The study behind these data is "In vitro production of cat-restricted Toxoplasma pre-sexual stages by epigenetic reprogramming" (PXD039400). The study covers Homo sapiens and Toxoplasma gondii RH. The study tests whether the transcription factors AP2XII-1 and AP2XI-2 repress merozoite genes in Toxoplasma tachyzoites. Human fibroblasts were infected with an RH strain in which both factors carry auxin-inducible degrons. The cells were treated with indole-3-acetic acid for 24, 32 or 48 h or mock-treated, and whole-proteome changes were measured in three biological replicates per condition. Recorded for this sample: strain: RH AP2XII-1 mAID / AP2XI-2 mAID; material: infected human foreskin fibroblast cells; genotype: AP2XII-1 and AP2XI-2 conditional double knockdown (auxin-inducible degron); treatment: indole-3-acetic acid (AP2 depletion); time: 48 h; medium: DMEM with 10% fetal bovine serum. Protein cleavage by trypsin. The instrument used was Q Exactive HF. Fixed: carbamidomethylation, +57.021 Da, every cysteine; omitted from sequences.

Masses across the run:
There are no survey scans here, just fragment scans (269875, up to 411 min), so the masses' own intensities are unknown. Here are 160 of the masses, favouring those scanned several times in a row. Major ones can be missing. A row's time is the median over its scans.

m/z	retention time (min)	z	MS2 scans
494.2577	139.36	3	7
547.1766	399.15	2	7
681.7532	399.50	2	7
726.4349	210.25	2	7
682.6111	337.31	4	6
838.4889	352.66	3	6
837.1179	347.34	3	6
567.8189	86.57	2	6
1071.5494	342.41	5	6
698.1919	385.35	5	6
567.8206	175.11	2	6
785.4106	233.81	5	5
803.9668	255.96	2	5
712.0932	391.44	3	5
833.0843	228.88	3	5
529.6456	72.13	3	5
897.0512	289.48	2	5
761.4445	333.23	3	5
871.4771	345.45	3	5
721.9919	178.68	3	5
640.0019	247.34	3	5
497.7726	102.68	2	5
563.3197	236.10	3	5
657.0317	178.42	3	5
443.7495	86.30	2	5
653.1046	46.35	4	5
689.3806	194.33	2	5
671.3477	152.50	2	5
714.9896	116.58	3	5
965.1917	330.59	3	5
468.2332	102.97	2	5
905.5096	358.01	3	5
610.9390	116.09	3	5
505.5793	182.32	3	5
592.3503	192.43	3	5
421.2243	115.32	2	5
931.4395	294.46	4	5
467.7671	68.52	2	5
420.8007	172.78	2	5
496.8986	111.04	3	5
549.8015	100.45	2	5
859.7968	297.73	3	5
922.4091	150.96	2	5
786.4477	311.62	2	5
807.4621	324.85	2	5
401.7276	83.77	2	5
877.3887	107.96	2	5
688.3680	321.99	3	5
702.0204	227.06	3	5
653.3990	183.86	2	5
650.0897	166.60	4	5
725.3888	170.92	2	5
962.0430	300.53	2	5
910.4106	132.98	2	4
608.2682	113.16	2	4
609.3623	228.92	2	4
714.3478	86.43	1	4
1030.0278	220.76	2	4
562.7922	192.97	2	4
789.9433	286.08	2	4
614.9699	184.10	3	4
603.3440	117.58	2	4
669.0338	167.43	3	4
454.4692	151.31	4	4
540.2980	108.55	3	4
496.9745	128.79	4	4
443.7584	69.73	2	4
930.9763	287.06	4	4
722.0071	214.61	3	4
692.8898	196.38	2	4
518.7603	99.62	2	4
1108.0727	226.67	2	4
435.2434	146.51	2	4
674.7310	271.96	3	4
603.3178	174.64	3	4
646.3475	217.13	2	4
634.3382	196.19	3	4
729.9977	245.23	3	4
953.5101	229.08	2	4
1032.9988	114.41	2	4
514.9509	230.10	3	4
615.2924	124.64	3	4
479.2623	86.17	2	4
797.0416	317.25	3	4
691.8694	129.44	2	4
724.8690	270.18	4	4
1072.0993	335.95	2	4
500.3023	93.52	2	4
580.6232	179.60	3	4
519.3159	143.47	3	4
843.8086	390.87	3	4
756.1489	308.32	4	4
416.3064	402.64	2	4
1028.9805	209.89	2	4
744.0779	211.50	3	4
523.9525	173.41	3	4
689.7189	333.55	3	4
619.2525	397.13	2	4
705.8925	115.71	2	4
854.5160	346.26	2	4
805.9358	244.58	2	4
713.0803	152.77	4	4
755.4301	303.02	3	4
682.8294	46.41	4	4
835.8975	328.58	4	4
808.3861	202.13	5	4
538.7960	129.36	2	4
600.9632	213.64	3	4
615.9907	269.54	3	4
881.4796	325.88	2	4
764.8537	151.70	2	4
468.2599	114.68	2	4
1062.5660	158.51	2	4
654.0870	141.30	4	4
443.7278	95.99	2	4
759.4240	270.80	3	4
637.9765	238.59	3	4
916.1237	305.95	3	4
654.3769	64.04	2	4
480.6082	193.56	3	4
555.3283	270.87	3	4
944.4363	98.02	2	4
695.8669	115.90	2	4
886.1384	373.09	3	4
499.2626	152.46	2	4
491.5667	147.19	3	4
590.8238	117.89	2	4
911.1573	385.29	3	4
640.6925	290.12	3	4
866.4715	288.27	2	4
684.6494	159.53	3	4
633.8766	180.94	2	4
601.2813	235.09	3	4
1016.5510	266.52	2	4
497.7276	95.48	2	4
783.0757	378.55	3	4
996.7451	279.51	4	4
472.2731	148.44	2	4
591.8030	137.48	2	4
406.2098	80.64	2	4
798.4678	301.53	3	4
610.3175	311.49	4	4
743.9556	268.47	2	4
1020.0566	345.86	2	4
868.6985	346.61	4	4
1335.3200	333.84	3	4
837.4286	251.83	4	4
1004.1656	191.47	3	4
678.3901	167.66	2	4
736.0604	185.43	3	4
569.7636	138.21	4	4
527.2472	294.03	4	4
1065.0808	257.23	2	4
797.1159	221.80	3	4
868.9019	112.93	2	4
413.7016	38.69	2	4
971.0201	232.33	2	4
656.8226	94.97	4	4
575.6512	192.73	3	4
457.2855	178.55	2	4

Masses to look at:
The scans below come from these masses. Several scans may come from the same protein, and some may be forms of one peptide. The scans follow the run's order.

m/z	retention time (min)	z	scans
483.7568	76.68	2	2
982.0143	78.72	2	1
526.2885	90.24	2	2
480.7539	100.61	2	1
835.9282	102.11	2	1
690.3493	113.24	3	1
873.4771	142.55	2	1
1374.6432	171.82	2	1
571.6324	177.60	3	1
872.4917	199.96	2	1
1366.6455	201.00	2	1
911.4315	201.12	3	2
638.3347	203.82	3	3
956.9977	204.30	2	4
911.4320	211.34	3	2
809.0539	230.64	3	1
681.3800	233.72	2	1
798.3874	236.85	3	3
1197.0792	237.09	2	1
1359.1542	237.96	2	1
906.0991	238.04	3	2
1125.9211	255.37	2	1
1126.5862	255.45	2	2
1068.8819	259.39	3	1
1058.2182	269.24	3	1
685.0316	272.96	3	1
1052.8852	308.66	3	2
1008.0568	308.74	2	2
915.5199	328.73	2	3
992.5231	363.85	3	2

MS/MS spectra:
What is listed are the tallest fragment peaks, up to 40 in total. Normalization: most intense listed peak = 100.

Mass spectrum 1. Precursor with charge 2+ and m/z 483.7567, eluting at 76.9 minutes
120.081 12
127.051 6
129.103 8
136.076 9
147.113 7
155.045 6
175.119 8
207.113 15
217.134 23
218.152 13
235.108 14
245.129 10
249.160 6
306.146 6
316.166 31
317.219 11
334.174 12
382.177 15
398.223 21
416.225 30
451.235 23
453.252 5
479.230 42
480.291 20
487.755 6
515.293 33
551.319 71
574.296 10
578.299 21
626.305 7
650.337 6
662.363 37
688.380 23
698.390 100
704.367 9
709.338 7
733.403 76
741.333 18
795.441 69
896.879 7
Annotation: {"147.11": "y(1)", "218.15": "y(2)", "317.22": "y(3)", "551.32": "y(5)", "698.39": "y(6)", "795.44": "y(7)", "398.22": "y(7)^2", "129.10": "y(1)-H2O", "155.05": "b(2)-NH3", "316.17": "PFA internal", "334.17": "AYV internal", "382.18": "FAY internal", "479.23": "PFAY internal", "578.30": "PFAYV internal", "120.08": "F immonium", "136.08": "Y immonium"}
Assignment: GNPFAYVAK
P(correct): 99%
Other candidates: n/a

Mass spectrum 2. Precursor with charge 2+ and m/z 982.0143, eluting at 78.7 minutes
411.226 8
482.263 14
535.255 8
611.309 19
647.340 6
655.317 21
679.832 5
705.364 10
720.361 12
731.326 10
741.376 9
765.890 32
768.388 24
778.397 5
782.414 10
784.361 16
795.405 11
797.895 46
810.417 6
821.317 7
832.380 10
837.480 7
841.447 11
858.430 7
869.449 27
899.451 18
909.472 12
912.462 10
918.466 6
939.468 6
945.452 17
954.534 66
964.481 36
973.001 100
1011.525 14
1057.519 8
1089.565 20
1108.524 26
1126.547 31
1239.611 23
Annotation: {"411.23": "y(3)", "482.26": "y(4)", "611.31": "y(5)", "837.48": "y(7)", "655.32": "b(6)", "784.36": "b(7)", "912.46": "b(8)", "1011.53": "b(9)", "1126.55": "b(10)", "1239.61": "b(11)", "741.38": "b(13)^2", "858.43": "b(15)^2", "909.47": "y(16)-NH3^2", "1108.52": "b(10)-H2O", "768.39": "b(14)-NH3^2", "973.00": "precursor-H2O^2"}
Assignment: QTGRPDEKVDLIEAYTK
P(correct): 99%
Other candidates: n/a

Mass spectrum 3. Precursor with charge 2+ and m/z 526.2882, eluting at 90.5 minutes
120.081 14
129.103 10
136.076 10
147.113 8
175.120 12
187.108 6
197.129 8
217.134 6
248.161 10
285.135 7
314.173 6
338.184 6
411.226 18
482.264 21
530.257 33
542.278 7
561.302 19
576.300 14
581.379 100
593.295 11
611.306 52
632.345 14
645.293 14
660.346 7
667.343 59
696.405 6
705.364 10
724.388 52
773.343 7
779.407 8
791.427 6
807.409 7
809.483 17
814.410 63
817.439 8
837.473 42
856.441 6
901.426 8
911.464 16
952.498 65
Compared with scan 2, this peptide measures about 911.45 Da lighter. Shared peaks include that scan's y(3), y(4), y(5) and y(7).
Annotation: {"147.11": "y(1)", "248.16": "y(2)", "411.23": "y(3)", "482.26": "y(4)", "611.31": "y(5)", "724.39": "y(6)", "837.47": "y(7)", "952.50": "y(8)", "129.10": "y(1)-H2O", "593.30": "y(5)-H2O", "187.11": "a(2)", "314.17": "IEA internal", "136.08": "Y immonium"}
Assignment: VDLIEAYTK
P(correct): 99%
Other candidates: n/a

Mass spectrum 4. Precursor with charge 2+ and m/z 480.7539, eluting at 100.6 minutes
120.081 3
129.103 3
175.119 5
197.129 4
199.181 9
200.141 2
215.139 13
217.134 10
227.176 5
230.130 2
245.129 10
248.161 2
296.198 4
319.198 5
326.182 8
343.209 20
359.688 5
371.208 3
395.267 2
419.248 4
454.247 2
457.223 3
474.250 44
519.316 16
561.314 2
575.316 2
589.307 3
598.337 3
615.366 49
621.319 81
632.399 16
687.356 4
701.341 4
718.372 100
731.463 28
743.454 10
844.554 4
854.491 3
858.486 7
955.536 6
Annotation: {"175.12": "y(1)", "343.21": "y(3)", "474.25": "y(4)", "621.32": "y(5)", "718.37": "y(6)", "359.69": "y(6)^2", "326.18": "y(3)-NH3", "457.22": "y(4)-NH3", "701.34": "y(6)-NH3", "215.14": "a(2)", "217.13": "PF-CO internal", "245.13": "PF internal", "120.08": "F immonium"}
Assignment: EIPFMPAR
P(correct): 99%
Other candidates: n/a

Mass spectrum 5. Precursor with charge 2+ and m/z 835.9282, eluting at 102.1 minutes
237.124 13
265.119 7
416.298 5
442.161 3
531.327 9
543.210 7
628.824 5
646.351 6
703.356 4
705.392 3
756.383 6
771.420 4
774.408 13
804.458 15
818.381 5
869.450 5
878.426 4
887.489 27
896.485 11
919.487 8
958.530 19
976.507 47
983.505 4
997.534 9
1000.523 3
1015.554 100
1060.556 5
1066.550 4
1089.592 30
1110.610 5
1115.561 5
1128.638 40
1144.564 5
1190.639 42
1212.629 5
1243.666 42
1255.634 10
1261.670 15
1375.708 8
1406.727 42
Annotation: {"416.30": "y(3)", "531.33": "y(4)", "646.35": "y(5)", "774.41": "y(6)", "887.49": "y(7)", "958.53": "y(8)", "1015.55": "y(9)", "1128.64": "y(10)", "1243.67": "y(11)", "1406.73": "y(12)", "265.12": "b(2)", "543.21": "b(4)", "997.53": "y(9)-H2O", "237.12": "a(2)", "442.16": "YYD internal"}
Assignment: TYYDIGALQDDRLK
P(correct): 99%
Other candidates: n/a

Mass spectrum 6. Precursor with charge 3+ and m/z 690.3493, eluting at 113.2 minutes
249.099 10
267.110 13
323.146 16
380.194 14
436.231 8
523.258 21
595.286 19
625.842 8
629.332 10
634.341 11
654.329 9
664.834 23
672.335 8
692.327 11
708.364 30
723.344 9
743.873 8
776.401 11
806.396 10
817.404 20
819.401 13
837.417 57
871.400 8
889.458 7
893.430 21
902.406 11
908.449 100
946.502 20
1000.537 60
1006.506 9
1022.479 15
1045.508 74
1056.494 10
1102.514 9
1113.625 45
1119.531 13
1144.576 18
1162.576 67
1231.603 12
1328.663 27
Annotation: {"595.29": "y(5)", "708.36": "y(6)", "837.42": "y(7)", "908.45": "y(8)", "1045.51": "y(9)", "523.26": "y(9)^2", "1144.58": "y(10)", "1231.60": "y(11)", "1328.66": "y(12)", "664.83": "y(12)^2", "743.87": "y(14)^2", "817.40": "y(15)^2", "323.15": "b(3)", "436.23": "b(4)", "819.40": "y(7)-H2O", "1006.51": "b(10)-H2O", "672.34": "b(13)-H2O^2"}
Assignment: ANHLFASPSVHAEIAFSDR
P(correct): 99%
Other candidates: n/a

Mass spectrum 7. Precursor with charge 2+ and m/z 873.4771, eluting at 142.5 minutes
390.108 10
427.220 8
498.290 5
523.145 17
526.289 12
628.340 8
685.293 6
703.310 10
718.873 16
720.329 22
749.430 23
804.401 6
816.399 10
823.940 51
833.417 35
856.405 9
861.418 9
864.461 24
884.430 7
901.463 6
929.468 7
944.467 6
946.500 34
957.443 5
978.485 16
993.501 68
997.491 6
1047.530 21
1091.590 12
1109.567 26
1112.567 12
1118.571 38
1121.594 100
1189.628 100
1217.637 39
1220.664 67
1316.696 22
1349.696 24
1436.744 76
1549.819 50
Annotation: {"749.43": "y(6)", "864.46": "y(7)", "993.50": "y(8)", "1121.59": "y(9)", "1220.66": "y(10)", "1349.70": "y(11)", "1436.74": "y(12)", "718.87": "y(12)^2", "1549.82": "y(13)", "823.94": "y(14)^2", "526.29": "b(5)", "498.29": "a(5)", "427.22": "PLSE internal"}
Assignment: VPLSEVKEDFQVSLR
P(correct): 99%
Other candidates: n/a

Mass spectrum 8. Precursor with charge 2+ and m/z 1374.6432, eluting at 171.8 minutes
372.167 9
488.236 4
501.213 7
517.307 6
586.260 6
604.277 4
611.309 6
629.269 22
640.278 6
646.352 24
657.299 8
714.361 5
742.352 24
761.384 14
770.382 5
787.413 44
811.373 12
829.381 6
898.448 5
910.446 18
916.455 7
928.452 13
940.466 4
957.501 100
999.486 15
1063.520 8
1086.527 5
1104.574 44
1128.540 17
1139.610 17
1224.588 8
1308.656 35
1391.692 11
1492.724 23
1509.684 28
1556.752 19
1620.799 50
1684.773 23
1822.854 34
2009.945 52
Annotation: {"517.31": "y(4)", "646.35": "y(5)", "761.38": "y(6)", "957.50": "y(8)", "1104.57": "y(9)", "1308.66": "y(11)", "1556.75": "y(13)", "1684.77": "y(15)", "604.28": "b(6)", "940.47": "y(8)-NH3", "1391.69": "y(12)-CH4SO", "1620.80": "y(15)-CH4SO", "586.26": "b(6)-H2O", "657.30": "b(7)-H2O", "1128.54": "b(12)-CH4SO"}
Assignment: ATVANM(ox)APEYGATM(ox)GFFPVDEQTLR
P(correct): 90%
Other candidates: n/a

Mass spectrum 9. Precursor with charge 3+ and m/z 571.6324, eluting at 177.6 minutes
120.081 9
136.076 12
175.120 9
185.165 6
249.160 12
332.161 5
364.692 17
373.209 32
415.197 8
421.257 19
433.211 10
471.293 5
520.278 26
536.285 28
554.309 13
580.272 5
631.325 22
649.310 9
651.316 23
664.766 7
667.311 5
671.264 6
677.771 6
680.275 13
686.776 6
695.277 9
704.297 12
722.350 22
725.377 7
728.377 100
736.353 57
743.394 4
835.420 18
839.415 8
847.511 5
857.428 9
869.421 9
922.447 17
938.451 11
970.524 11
Annotation: {"471.29": "y(5)", "631.33": "y(6)", "728.38": "y(7)", "364.69": "y(7)^2", "857.43": "y(8)", "743.39": "b(7)", "839.42": "y(8)-H2O", "725.38": "b(7)-H2O"}
Assignment: VSLNLSELEPCVAGPK
P(correct): 80%
Other candidates: another sequence or form (20%)
Apparently also in the isolation window: VLPAYTFSVSEFPEK [z=3] - y(3) 373.21, y(4) 520.28, y(6) 736.35, y(7) 835.42, y(8) 922.45

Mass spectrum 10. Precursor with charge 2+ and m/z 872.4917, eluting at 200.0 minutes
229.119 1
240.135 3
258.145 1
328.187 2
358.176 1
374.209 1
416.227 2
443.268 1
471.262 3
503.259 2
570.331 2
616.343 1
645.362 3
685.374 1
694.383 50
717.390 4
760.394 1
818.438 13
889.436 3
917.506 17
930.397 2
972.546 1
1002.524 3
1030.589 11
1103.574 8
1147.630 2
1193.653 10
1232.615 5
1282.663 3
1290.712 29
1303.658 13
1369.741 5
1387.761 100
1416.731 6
Annotation: {"416.23": "y(4)", "503.26": "y(5)", "616.34": "y(6)", "717.39": "y(7)", "818.44": "y(8)", "917.51": "y(9)", "1030.59": "y(10)", "1193.65": "y(11)", "1290.71": "y(12)", "1387.76": "y(13)", "694.38": "y(13)^2", "258.15": "b(3)", "1369.74": "y(13)-H2O", "685.37": "y(13)-H2O^2", "240.14": "b(3)-H2O", "358.18": "PPY internal", "374.21": "PYI internal", "471.26": "PPYI internal", "570.33": "PPYIV internal"}
Assignment: GLSVPPYIVTTLSPGSR
P(correct): 99%
Other candidates: n/a

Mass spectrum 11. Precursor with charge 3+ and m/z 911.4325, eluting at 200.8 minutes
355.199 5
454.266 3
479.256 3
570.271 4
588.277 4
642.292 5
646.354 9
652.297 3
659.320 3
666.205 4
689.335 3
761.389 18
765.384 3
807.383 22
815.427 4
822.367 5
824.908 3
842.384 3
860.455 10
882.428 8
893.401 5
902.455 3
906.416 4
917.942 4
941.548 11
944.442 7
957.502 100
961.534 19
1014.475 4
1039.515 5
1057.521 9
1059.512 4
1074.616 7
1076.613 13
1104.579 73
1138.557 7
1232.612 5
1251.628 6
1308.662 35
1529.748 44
Against scan 8, the neutral mass is about 16.00 Da lighter. Recurring here: scan 8's y(5), y(6), y(8), y(9) and y(11). Shifted by that mass: that scan's b(6) to 588.28.
Annotation: {"646.35": "y(5)", "761.39": "y(6)", "860.46": "y(7)", "957.50": "y(8)", "479.26": "y(8)^2", "1104.58": "y(9)", "1251.63": "y(10)", "1308.66": "y(11)", "588.28": "b(6)", "659.32": "b(7)", "570.27": "b(6)-H2O", "642.29": "b(7)-NH3"}
Assignment: ATVANMAPEYGATM(ox)GFFPVDEQTLR
P(correct): 90%
Other candidates: n/a

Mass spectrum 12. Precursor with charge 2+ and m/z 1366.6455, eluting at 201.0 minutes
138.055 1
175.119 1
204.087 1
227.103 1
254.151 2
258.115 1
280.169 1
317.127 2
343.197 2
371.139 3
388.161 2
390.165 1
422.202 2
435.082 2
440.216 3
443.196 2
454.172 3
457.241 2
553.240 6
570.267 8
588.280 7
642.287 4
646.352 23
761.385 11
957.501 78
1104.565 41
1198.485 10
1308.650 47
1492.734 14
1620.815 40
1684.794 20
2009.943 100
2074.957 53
Same neutral mass as scan 11, in a different charge state and at about the same time. The peaks in common include scan 11's b(6), y(5), y(6), y(8), y(9) and y(11).
Annotation: {"175.12": "y(1)", "646.35": "y(5)", "761.39": "y(6)", "957.50": "y(8)", "1104.57": "y(9)", "1308.65": "y(11)", "1684.79": "y(15)", "343.20": "b(4)", "457.24": "b(5)", "588.28": "b(6)", "1492.73": "y(13)-CH4SO", "254.15": "b(3)-H2O", "440.22": "b(5)-NH3", "570.27": "b(6)-H2O", "642.29": "b(7)-NH3", "227.10": "PE internal", "317.13": "ANM internal", "390.17": "PEY internal"}
Assignment: ATVANMAPEYGATM(ox)GFFPVDEQTLR
P(correct): 90%
Other candidates: n/a

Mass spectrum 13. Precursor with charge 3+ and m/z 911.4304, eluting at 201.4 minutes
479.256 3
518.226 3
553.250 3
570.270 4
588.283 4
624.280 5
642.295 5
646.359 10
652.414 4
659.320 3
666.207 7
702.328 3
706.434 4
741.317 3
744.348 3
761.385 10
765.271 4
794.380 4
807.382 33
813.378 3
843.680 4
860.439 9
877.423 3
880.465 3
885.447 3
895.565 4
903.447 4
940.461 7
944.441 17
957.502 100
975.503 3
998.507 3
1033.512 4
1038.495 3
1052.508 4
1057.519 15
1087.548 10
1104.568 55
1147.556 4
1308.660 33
The same precursor as scan 11. Shared peaks include scan 11's b(7), y(5), y(6), y(7), y(8), y(8)^2, y(9) and y(11).
Annotation: {"646.36": "y(5)", "761.39": "y(6)", "860.44": "y(7)", "957.50": "y(8)", "479.26": "y(8)^2", "1104.57": "y(9)", "1308.66": "y(11)", "588.28": "b(6)", "659.32": "b(7)", "744.35": "y(6)-NH3", "1087.55": "y(9)-NH3", "570.27": "b(6)-H2O", "642.30": "b(7)-NH3", "518.23": "PEYGA internal"}
Assignment: ATVANMAPEYGATM(ox)GFFPVDEQTLR
P(correct): 90%
Other candidates: n/a

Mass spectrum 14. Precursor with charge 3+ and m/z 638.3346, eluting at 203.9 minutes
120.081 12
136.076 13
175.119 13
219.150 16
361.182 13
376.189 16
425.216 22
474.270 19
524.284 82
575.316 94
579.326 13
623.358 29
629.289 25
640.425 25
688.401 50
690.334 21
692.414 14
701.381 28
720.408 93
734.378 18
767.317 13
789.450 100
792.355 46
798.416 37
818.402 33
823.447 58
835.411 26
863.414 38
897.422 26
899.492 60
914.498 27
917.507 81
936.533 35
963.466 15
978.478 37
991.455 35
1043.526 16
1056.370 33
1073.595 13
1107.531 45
Annotation: {"175.12": "y(1)", "361.18": "y(3)", "474.27": "y(4)", "575.32": "y(5)", "688.40": "y(6)", "789.45": "y(7)", "917.51": "y(8)", "1073.60": "y(10)", "376.19": "b(3)", "897.42": "b(8)", "899.49": "y(8)-H2O", "978.48": "b(9)-H2O", "1107.53": "b(10)-NH3", "219.15": "a(2)", "120.08": "F immonium", "136.08": "Y immonium"}
Assignment: FVEFYGPGVQTLTLADR
P(correct): 99%
Other candidates: n/a

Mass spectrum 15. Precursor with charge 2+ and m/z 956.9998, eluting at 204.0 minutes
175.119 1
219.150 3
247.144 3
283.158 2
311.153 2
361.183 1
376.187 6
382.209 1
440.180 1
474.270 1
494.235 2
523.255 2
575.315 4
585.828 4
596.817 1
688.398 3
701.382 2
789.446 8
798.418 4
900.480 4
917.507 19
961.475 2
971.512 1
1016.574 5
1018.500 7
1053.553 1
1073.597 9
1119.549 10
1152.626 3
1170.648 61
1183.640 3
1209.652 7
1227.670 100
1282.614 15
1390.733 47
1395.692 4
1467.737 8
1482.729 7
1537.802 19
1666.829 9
Same neutral mass as scan 14, in a different charge state and at about the same time. Shared peaks include that scan's y(1), y(3), y(4), y(5), y(6), y(7), y(8) and y(10).
Annotation: {"175.12": "y(1)", "361.18": "y(3)", "474.27": "y(4)", "575.32": "y(5)", "688.40": "y(6)", "789.45": "y(7)", "917.51": "y(8)", "1016.57": "y(9)", "1073.60": "y(10)", "1170.65": "y(11)", "585.83": "y(11)^2", "1227.67": "y(12)", "1390.73": "y(13)", "1537.80": "y(14)", "247.14": "b(2)", "376.19": "b(3)", "523.26": "b(4)", "900.48": "y(8)-NH3", "1209.65": "y(12)-H2O", "219.15": "a(2)", "382.21": "PGVQ internal", "440.18": "EFY internal"}
Assignment: FVEFYGPGVQTLTLADR
P(correct): 99%
Other candidates: n/a

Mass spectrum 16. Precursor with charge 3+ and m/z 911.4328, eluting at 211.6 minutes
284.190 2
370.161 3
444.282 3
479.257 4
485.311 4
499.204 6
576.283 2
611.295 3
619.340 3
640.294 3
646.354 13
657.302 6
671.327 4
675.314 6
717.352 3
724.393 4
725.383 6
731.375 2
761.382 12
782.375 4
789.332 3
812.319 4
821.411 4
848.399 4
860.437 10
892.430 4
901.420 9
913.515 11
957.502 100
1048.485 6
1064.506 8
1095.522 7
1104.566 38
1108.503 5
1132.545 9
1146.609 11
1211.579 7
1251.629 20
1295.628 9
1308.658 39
The same neutral mass as scan 12, in a different charge state, but 11 min later. A modification may sit on another residue here, which would move the fragments between the two sites. Recurring here: scan 12's y(5), y(6), y(8), y(9) and y(11).
Annotation: {"646.35": "y(5)", "761.38": "y(6)", "860.44": "y(7)", "957.50": "y(8)", "479.26": "y(8)^2", "1104.57": "y(9)", "1251.63": "y(10)", "1308.66": "y(11)", "675.31": "b(7)", "901.42": "b(9)", "657.30": "b(7)-H2O"}
Assignment: ATVANM(ox)APEYGATMGFFPVDEQTLR
P(correct): 90%
Other candidates: n/a

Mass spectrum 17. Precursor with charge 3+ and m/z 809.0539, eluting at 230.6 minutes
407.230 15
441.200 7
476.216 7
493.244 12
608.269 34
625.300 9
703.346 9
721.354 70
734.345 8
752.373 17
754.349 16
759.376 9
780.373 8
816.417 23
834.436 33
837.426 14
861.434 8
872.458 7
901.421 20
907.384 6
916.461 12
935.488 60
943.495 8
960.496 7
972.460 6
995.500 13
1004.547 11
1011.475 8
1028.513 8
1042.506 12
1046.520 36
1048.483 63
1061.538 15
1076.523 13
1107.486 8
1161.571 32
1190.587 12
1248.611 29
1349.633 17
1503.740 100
Annotation: {"493.24": "y(3)", "608.27": "y(4)", "721.35": "y(5)", "834.44": "y(6)", "935.49": "y(7)", "1503.74": "y(12)", "752.37": "y(12)^2", "816.42": "y(13)^2", "476.22": "y(3)-NH3", "703.35": "y(5)-H2O", "1046.52": "y(8)-NH3", "441.20": "PEDV internal"}
Assignment: NCDGFSIKPEDVQTILDW(diox)QK
P(correct): 40%
Other candidates: another sequence or form (60%)

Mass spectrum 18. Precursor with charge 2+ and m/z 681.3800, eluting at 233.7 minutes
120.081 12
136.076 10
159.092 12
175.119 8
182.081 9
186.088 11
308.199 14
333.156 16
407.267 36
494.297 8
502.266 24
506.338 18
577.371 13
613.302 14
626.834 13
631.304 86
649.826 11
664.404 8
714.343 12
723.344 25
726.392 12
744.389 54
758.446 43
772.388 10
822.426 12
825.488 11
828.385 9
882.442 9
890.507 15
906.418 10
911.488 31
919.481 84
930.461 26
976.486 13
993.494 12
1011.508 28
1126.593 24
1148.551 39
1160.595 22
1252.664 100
Annotation: {"182.08": "y(1)", "758.45": "y(7)", "186.09": "b(2)", "333.16": "b(3)", "120.08": "F immonium", "136.08": "Y immonium"}
Assignment: ANFLASPPLVVAY
P(correct): 70%
Other candidates: another sequence or form (30%)

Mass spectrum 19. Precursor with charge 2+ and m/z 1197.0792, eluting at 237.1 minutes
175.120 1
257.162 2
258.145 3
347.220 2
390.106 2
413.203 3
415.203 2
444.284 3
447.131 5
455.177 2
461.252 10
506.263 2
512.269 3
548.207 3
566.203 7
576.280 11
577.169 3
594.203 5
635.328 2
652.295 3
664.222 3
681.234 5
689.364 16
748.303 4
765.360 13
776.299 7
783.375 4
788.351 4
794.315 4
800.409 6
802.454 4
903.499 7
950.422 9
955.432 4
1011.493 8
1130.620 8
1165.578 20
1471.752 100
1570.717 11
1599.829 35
Annotation: {"461.25": "y(3)", "576.28": "y(4)", "689.36": "y(5)", "802.45": "y(6)", "903.50": "y(7)", "1130.62": "y(9)", "1471.75": "y(12)", "1599.83": "y(13)", "800.41": "y(13)^2", "390.11": "b(3)", "447.13": "b(4)", "594.20": "b(5)", "681.23": "b(6)", "794.32": "b(7)", "257.16": "y(2)-H2O", "258.15": "y(2)-NH3", "577.17": "b(5)-NH3", "776.30": "b(7)-H2O", "566.20": "a(5)"}
Assignment: NCDGFSIKPEDVQTILDWQK
P(correct): 99%
Other candidates: n/a

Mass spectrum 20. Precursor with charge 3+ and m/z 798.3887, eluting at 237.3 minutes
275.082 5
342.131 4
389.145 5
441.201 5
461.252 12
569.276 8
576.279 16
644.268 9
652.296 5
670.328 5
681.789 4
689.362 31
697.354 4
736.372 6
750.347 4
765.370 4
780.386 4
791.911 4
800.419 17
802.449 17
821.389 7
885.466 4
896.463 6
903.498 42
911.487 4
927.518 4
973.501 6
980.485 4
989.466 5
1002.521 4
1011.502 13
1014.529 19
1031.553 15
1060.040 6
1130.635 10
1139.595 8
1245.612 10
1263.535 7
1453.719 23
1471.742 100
Same neutral mass as scan 19, in a different charge state and at about the same time. Recurring here: scan 19's y(3), y(4), y(5), y(6), y(7), y(9), y(12) and y(13)^2.
Annotation: {"461.25": "y(3)", "576.28": "y(4)", "689.36": "y(5)", "802.45": "y(6)", "903.50": "y(7)", "1031.55": "y(8)", "1130.64": "y(9)", "1471.74": "y(12)", "736.37": "y(12)^2", "800.42": "y(13)^2", "1002.52": "y(17)^2", "1060.04": "y(18)^2", "275.08": "b(2)", "1263.54": "b(11)", "1014.53": "y(8)-NH3", "1453.72": "y(12)-H2O", "791.91": "y(13)-NH3^2", "342.13": "PED internal", "441.20": "PEDV internal"}
Assignment: NCDGFSIKPEDVQTILDWQK
P(correct): 99%
Other candidates: n/a

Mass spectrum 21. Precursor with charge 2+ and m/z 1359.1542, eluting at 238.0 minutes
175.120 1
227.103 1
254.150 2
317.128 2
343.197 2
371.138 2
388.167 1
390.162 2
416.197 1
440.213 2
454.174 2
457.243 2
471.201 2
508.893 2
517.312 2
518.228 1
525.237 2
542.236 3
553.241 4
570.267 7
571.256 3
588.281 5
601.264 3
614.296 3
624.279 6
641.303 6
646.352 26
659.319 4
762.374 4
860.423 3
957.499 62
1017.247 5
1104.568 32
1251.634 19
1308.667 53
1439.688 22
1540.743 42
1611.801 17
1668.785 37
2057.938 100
Annotation: {"175.12": "y(1)", "517.31": "y(4)", "646.35": "y(5)", "957.50": "y(8)", "1104.57": "y(9)", "1251.63": "y(10)", "1308.67": "y(11)", "1439.69": "y(12)", "1540.74": "y(13)", "1611.80": "y(14)", "1668.79": "y(15)", "2057.94": "y(18)", "343.20": "b(4)", "457.24": "b(5)", "588.28": "b(6)", "659.32": "b(7)", "762.37": "y(13)-NH3^2", "254.15": "b(3)-H2O", "440.21": "b(5)-NH3", "570.27": "b(6)-H2O", "571.26": "b(6)-NH3", "641.30": "b(7)-H2O", "227.10": "PE internal", "317.13": "ANM internal", "388.17": "ANMA internal", "416.20": "VANM internal", "518.23": "PEYGA internal"}
Assignment: ATVANMAPEYGATMGFFPVDEQTLR isolated at M+1
P(correct): 99%
Other candidates: n/a

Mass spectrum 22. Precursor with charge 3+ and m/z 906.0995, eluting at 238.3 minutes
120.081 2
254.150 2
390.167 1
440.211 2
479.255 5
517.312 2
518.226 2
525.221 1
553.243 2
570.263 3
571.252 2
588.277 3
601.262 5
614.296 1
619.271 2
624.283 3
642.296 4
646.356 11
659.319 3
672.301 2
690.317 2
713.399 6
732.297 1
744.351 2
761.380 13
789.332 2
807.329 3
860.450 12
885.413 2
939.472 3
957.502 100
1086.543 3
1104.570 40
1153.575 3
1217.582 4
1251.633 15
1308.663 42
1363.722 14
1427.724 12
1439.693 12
Against scan 13, this peptide measures about 15.99 Da lighter. The peaks in common include that scan's b(7), y(5), y(6), y(7), y(8), y(8)^2, y(9) and y(11).
Annotation: {"517.31": "y(4)", "646.36": "y(5)", "761.38": "y(6)", "860.45": "y(7)", "957.50": "y(8)", "479.26": "y(8)^2", "1104.57": "y(9)", "1251.63": "y(10)", "1308.66": "y(11)", "1439.69": "y(12)", "588.28": "b(6)", "659.32": "b(7)", "885.41": "b(9)", "744.35": "y(6)-NH3", "254.15": "b(3)-H2O", "440.21": "b(5)-NH3", "571.25": "b(6)-NH3", "642.30": "b(7)-NH3", "390.17": "PEY internal", "518.23": "PEYGA internal", "619.27": "PEYGAT internal", "120.08": "F immonium"}
Assignment: ATVANMAPEYGATMGFFPVDEQTLR
P(correct): 99%
Other candidates: n/a

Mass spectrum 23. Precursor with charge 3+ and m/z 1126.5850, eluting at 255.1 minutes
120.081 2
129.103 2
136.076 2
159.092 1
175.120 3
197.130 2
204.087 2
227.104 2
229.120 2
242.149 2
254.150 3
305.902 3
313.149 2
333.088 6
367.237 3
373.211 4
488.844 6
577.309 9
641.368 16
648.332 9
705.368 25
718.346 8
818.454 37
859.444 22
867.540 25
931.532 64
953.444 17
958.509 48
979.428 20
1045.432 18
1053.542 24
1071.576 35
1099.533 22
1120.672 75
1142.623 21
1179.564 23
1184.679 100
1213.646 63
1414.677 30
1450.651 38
Annotation: {"175.12": "y(1)", "577.31": "y(5)", "705.37": "y(7)", "818.45": "y(8)", "931.53": "y(9)", "1184.68": "y(12)", "859.44": "b(8)", "958.51": "b(9)", "1071.58": "b(10)", "1142.62": "b(11)", "1213.65": "b(12)", "641.37": "y(7)-CH4SO", "867.54": "y(9)-CH4SO", "242.15": "LGA internal", "254.15": "PGV internal", "136.08": "Y immonium"}
Assignment: YTLTHGSVVIAAITSCTN(deam)TSNPGVILGAAM(ox)LAR isolated at M+1
P(correct): 40%
Other candidates: YTLTHGSVVIAAITSCTNTSN(deam)PGVILGAAM(ox)LAR isolated at M+1 (30%); YTLTHGSVVIAAITSCTNTSNPGVILGAAM(ox)LAR isolated at M+2 (20%)

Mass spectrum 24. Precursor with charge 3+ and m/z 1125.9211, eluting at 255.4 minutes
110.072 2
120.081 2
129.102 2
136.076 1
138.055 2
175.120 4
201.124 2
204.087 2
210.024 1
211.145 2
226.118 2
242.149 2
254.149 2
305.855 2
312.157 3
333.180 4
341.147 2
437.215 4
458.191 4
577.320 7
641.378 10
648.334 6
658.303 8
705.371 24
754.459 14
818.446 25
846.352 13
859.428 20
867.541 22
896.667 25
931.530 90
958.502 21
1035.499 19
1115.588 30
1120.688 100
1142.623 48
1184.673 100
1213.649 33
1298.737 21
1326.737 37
Annotation: {"175.12": "y(1)", "577.32": "y(5)", "705.37": "y(7)", "818.45": "y(8)", "931.53": "y(9)", "1184.67": "y(12)", "1298.74": "y(13)", "859.43": "b(8)", "958.50": "b(9)", "1142.62": "b(11)", "1213.65": "b(12)", "1326.74": "b(13)", "754.46": "y(8)-CH4SO", "867.54": "y(9)-CH4SO", "1120.69": "y(12)-CH4SO", "242.15": "LGA internal", "254.15": "PGV internal", "110.07": "H immonium", "136.08": "Y immonium"}
Assignment: YTLTHGSVVIAAITSCTNTSNPGVILGAAM(ox)LAR
P(correct): 90%
Other candidates: n/a

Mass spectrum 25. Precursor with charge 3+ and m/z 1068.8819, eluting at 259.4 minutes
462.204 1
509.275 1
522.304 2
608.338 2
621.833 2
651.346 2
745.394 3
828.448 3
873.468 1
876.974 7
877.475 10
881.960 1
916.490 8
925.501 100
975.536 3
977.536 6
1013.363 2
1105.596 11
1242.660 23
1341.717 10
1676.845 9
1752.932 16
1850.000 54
Annotation: {"522.30": "y(4)", "651.35": "y(5)", "977.54": "y(8)", "1105.60": "y(9)", "1242.66": "y(10)", "621.83": "y(10)^2", "1341.72": "y(11)", "828.45": "y(15)^2", "1752.93": "y(16)", "876.97": "y(16)^2", "1850.00": "y(17)", "925.50": "y(17)^2", "916.49": "y(17)-H2O^2", "1013.36": "b(9)-NH3", "462.20": "SNM(ox)L internal", "509.28": "PPGSGI internal", "877.48": "y(16)^2 iso1"}
Assignment: W(diox)GSTAFSNM(ox)LIVPPGSGIVHQVNLEYLAR
P(correct): 35%
Other candidates: another sequence or form (65%)

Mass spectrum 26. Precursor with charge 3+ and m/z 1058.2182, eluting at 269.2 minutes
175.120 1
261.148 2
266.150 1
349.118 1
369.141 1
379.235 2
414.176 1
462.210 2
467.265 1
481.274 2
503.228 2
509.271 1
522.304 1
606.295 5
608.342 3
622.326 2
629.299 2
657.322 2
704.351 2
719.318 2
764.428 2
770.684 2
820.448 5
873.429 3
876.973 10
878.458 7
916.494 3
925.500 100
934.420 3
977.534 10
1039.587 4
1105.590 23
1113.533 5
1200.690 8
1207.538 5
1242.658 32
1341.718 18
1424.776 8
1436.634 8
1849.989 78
Annotation: {"175.12": "y(1)", "522.30": "y(4)", "764.43": "y(6)", "878.46": "y(7)", "977.53": "y(8)", "1105.59": "y(9)", "1242.66": "y(10)", "1341.72": "y(11)", "876.97": "y(16)^2", "1849.99": "y(17)", "925.50": "y(17)^2", "503.23": "b(5)", "916.49": "y(17)-H2O^2", "414.18": "b(4)-H2O", "719.32": "b(7)-H2O", "1207.54": "b(11)-NH3", "349.12": "SNM(ox) internal", "509.27": "PPGSGI internal"}
Assignment: WGSTAFSNM(ox)LIVPPGSGIVHQVNLEYLAR
P(correct): 90%
Other candidates: n/a

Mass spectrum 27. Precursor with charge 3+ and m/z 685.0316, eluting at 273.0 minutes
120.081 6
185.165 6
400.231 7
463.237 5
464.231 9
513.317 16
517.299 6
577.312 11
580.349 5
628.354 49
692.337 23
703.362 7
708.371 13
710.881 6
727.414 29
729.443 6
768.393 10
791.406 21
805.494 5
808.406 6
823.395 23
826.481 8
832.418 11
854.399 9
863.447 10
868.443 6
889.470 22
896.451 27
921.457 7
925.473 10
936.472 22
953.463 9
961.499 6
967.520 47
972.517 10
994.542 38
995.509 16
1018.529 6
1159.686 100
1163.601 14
Annotation: {"464.23": "y(4)", "577.31": "y(5)", "692.34": "y(6)", "791.41": "y(7)", "961.50": "y(9)", "896.45": "b(8)", "995.51": "b(9)", "1163.60": "b(11)", "400.23": "y(4)-CH4SO", "513.32": "y(5)-CH4SO", "826.48": "y(8)-CH4SO", "185.17": "a(2)", "967.52": "a(9)", "120.08": "F immonium"}
Assignment: VLLQDFTGVPAVVDLAAM(ox)R plus a sodium ion in place of a proton (+21.982 Da), site not determined
P(correct): 40%
Other candidates: another sequence or form (60%)

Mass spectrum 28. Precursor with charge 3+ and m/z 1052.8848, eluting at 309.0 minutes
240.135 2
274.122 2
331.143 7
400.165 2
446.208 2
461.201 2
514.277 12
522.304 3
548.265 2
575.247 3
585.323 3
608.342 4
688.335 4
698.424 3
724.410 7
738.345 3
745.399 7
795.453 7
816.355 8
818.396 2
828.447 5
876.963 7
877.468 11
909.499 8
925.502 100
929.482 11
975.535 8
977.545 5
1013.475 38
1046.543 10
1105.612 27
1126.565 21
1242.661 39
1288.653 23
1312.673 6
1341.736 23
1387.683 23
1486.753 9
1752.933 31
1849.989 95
Compared with scan 26, the neutral mass is about 16.00 Da lighter. The peaks in common include scan 26's y(4), y(8), y(9), y(10), y(11), y(16)^2, y(17) and y(17)^2.
Annotation: {"522.30": "y(4)", "977.55": "y(8)", "1105.61": "y(9)", "1242.66": "y(10)", "1341.74": "y(11)", "828.45": "y(15)^2", "1752.93": "y(16)", "876.96": "y(16)^2", "1849.99": "y(17)", "925.50": "y(17)^2", "331.14": "b(3)", "1387.68": "b(13)-NH3", "446.21": "SNML internal", "877.47": "y(16)^2 iso1"}
Assignment: WGSTAFSNMLIVPPGSGIVHQVNLEYLAR
P(correct): 90%
Other candidates: n/a

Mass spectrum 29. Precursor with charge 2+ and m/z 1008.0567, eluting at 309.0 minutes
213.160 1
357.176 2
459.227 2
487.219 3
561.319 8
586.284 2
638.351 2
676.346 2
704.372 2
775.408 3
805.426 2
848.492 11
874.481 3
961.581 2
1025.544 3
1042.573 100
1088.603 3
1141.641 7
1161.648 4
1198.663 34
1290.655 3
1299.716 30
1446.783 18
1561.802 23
Annotation: {"561.32": "y(5)", "676.35": "y(6)", "775.41": "y(7)", "1042.57": "y(10)", "1198.66": "y(12)", "1299.72": "y(13)", "1446.78": "y(14)", "1561.80": "y(15)", "213.16": "b(2)", "1025.54": "y(10)-NH3", "357.18": "LQD internal"}
Assignment: VLLQDFTGVPAVVDLAAMR
P(correct): 99%
Other candidates: n/a

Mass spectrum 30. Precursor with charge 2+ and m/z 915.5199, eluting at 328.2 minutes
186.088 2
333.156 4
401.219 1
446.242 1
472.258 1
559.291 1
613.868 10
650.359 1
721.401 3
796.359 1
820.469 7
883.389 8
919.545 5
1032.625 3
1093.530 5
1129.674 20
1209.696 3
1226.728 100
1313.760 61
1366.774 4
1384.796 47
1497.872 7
Annotation: {"650.36": "y(6)", "721.40": "y(7)", "820.47": "y(8)", "919.55": "y(9)", "1032.63": "y(10)", "1129.67": "y(11)", "1226.73": "y(12)", "613.87": "y(12)^2", "1313.76": "y(13)", "1384.80": "y(14)", "1497.87": "y(15)", "186.09": "b(2)", "333.16": "b(3)", "446.24": "b(4)", "1209.70": "y(12)-NH3"}
Assignment: ANFLASPPLVVAYALAGR
P(correct): 99%
Other candidates: n/a

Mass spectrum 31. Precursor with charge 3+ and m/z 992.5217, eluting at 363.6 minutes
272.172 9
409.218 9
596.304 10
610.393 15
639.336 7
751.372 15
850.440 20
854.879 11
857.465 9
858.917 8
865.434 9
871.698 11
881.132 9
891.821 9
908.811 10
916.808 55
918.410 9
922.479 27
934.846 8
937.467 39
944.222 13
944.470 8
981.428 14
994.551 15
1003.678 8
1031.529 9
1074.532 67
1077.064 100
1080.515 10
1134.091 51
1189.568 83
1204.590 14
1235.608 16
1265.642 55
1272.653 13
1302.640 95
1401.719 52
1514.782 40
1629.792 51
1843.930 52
Annotation: {"409.22": "y(3)", "751.37": "y(6)", "850.44": "y(7)", "937.47": "y(8)", "1074.53": "y(9)", "1189.57": "y(10)", "1302.64": "y(11)", "1401.72": "y(12)", "1514.78": "y(13)", "1629.79": "y(14)", "1843.93": "y(16)", "922.48": "y(16)^2", "1077.06": "y(19)^2", "1134.09": "y(20)^2", "916.81": "y(25)^3", "596.30": "b(7)", "639.34": "PLVDVD internal"}
Assignment: LGGPPSSINPLVDVDLVIDHSVQVDFSR
P(correct): 99%
Other candidates: n/a

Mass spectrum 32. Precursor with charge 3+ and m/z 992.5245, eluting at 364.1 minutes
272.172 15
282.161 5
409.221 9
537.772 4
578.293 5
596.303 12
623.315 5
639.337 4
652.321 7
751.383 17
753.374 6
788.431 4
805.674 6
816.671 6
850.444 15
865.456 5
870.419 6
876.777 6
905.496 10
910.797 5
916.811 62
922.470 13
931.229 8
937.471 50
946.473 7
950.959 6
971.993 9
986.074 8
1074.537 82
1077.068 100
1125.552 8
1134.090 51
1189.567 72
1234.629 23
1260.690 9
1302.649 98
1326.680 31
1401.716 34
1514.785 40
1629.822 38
The same precursor as scan 31. The peaks in common include scan 31's y(11), y(12), y(13), y(14), y(16)^2, y(19)^2, y(20)^2 and y(25)^3.
Annotation: {"409.22": "y(3)", "623.32": "y(5)", "751.38": "y(6)", "850.44": "y(7)", "937.47": "y(8)", "1074.54": "y(9)", "537.77": "y(9)^2", "1189.57": "y(10)", "1302.65": "y(11)", "1401.72": "y(12)", "1514.79": "y(13)", "1629.82": "y(14)", "922.47": "y(16)^2", "971.99": "y(17)^2", "1077.07": "y(19)^2", "1134.09": "y(20)^2", "916.81": "y(25)^3", "596.30": "b(7)", "578.29": "b(7)-H2O", "639.34": "PLVDVD internal"}
Assignment: LGGPPSSINPLVDVDLVIDHSVQVDFSR
P(correct): 99%
Other candidates: n/a

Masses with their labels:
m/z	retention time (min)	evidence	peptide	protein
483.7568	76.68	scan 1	GNPFAYVAK	aconitate hydratase (B9Q836)
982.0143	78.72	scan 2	QTGRPDEKVDLIEAYTK	aconitate hydratase (B9Q836)
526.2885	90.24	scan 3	VDLIEAYTK	aconitate hydratase (B9Q836)
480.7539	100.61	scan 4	EIPFMPAR	aconitate hydratase (B9Q836)
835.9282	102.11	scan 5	TYYDIGALQDDRLK	aconitate hydratase (B9Q836)
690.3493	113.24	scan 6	ANHLFASPSVHAEIAFSDR	aconitate hydratase (B9Q836)
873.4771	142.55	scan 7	VPLSEVKEDFQVSLR	aconitate hydratase (B9Q836)
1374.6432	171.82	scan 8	ATVANM(ox)APEYGATM(ox)GFFPVDEQTLR	aconitate hydratase (B9Q836)
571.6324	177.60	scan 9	VSLNLSELEPCVAGPK (uncertain)	aconitate hydratase (B9Q836), if the peptide is right
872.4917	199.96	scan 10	GLSVPPYIVTTLSPGSR	aconitate hydratase (B9Q836)
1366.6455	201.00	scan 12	ATVANMAPEYGATM(ox)GFFPVDEQTLR	aconitate hydratase (B9Q836)
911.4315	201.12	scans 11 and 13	ATVANMAPEYGATM(ox)GFFPVDEQTLR	aconitate hydratase (B9Q836)
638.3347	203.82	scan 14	FVEFYGPGVQTLTLADR	aconitate hydratase (B9Q836)
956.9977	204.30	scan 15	FVEFYGPGVQTLTLADR	aconitate hydratase (B9Q836)
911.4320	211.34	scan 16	ATVANM(ox)APEYGATMGFFPVDEQTLR	aconitate hydratase (B9Q836)
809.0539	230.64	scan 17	NCDGFSIKPEDVQTILDW(diox)QK (only a guess)	aconitate hydratase (B9Q836), if the peptide is right
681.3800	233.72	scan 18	ANFLASPPLVVAY (uncertain)	aconitate hydratase (B9Q836), if the peptide is right
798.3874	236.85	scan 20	NCDGFSIKPEDVQTILDWQK	aconitate hydratase (B9Q836)
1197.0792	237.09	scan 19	NCDGFSIKPEDVQTILDWQK	aconitate hydratase (B9Q836)
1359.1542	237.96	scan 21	ATVANMAPEYGATMGFFPVDEQTLR isolated at M+1	aconitate hydratase (B9Q836)
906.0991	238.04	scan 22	ATVANMAPEYGATMGFFPVDEQTLR	aconitate hydratase (B9Q836)
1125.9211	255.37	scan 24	YTLTHGSVVIAAITSCTNTSNPGVILGAAM(ox)LAR	aconitate hydratase (B9Q836)
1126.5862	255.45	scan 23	YTLTHGSVVIAAITSCTN(deam)TSNPGVILGAAM(ox)LAR isolated at M+1 (uncertain)	aconitate hydratase (B9Q836)
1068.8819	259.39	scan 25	W(diox)GSTAFSNM(ox)LIVPPGSGIVHQVNLEYLAR (only a guess)	aconitate hydratase (B9Q836), if the peptide is right
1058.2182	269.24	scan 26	WGSTAFSNM(ox)LIVPPGSGIVHQVNLEYLAR	aconitate hydratase (B9Q836)
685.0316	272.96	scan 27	VLLQDFTGVPAVVDLAAM(ox)R plus a sodium ion in place of a proton (+21.982 Da), site not determined (only a guess)	aconitate hydratase (B9Q836), if the peptide is right
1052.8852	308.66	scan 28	WGSTAFSNMLIVPPGSGIVHQVNLEYLAR	aconitate hydratase (B9Q836)
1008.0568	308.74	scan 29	VLLQDFTGVPAVVDLAAMR	aconitate hydratase (B9Q836)
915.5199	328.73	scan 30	ANFLASPPLVVAYALAGR	aconitate hydratase (B9Q836)
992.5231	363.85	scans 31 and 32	LGGPPSSINPLVDVDLVIDHSVQVDFSR	aconitate hydratase (B9Q836)

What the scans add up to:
- Scans 1, 2, 3, 4, 5, 6, 7, 8, 10, 11, 12, 13, 14, 15, 16, 19, 20, 21, 22, 23, 24, 26, 28, 29, 30, 31 and 32: 16 peptides of aconitate hydratase (BN1205_067770, B9Q836, Toxoplasma gondii). These scans cover residues 159-167, 175-188, 204-223, 230-256, 262-289, 314-342, 436-477, 481-516, 538-552, 580-612, 618-634 and 706-723 of its 1055 residues. Scans 9, 17, 18, 25 and 27 may belong here too.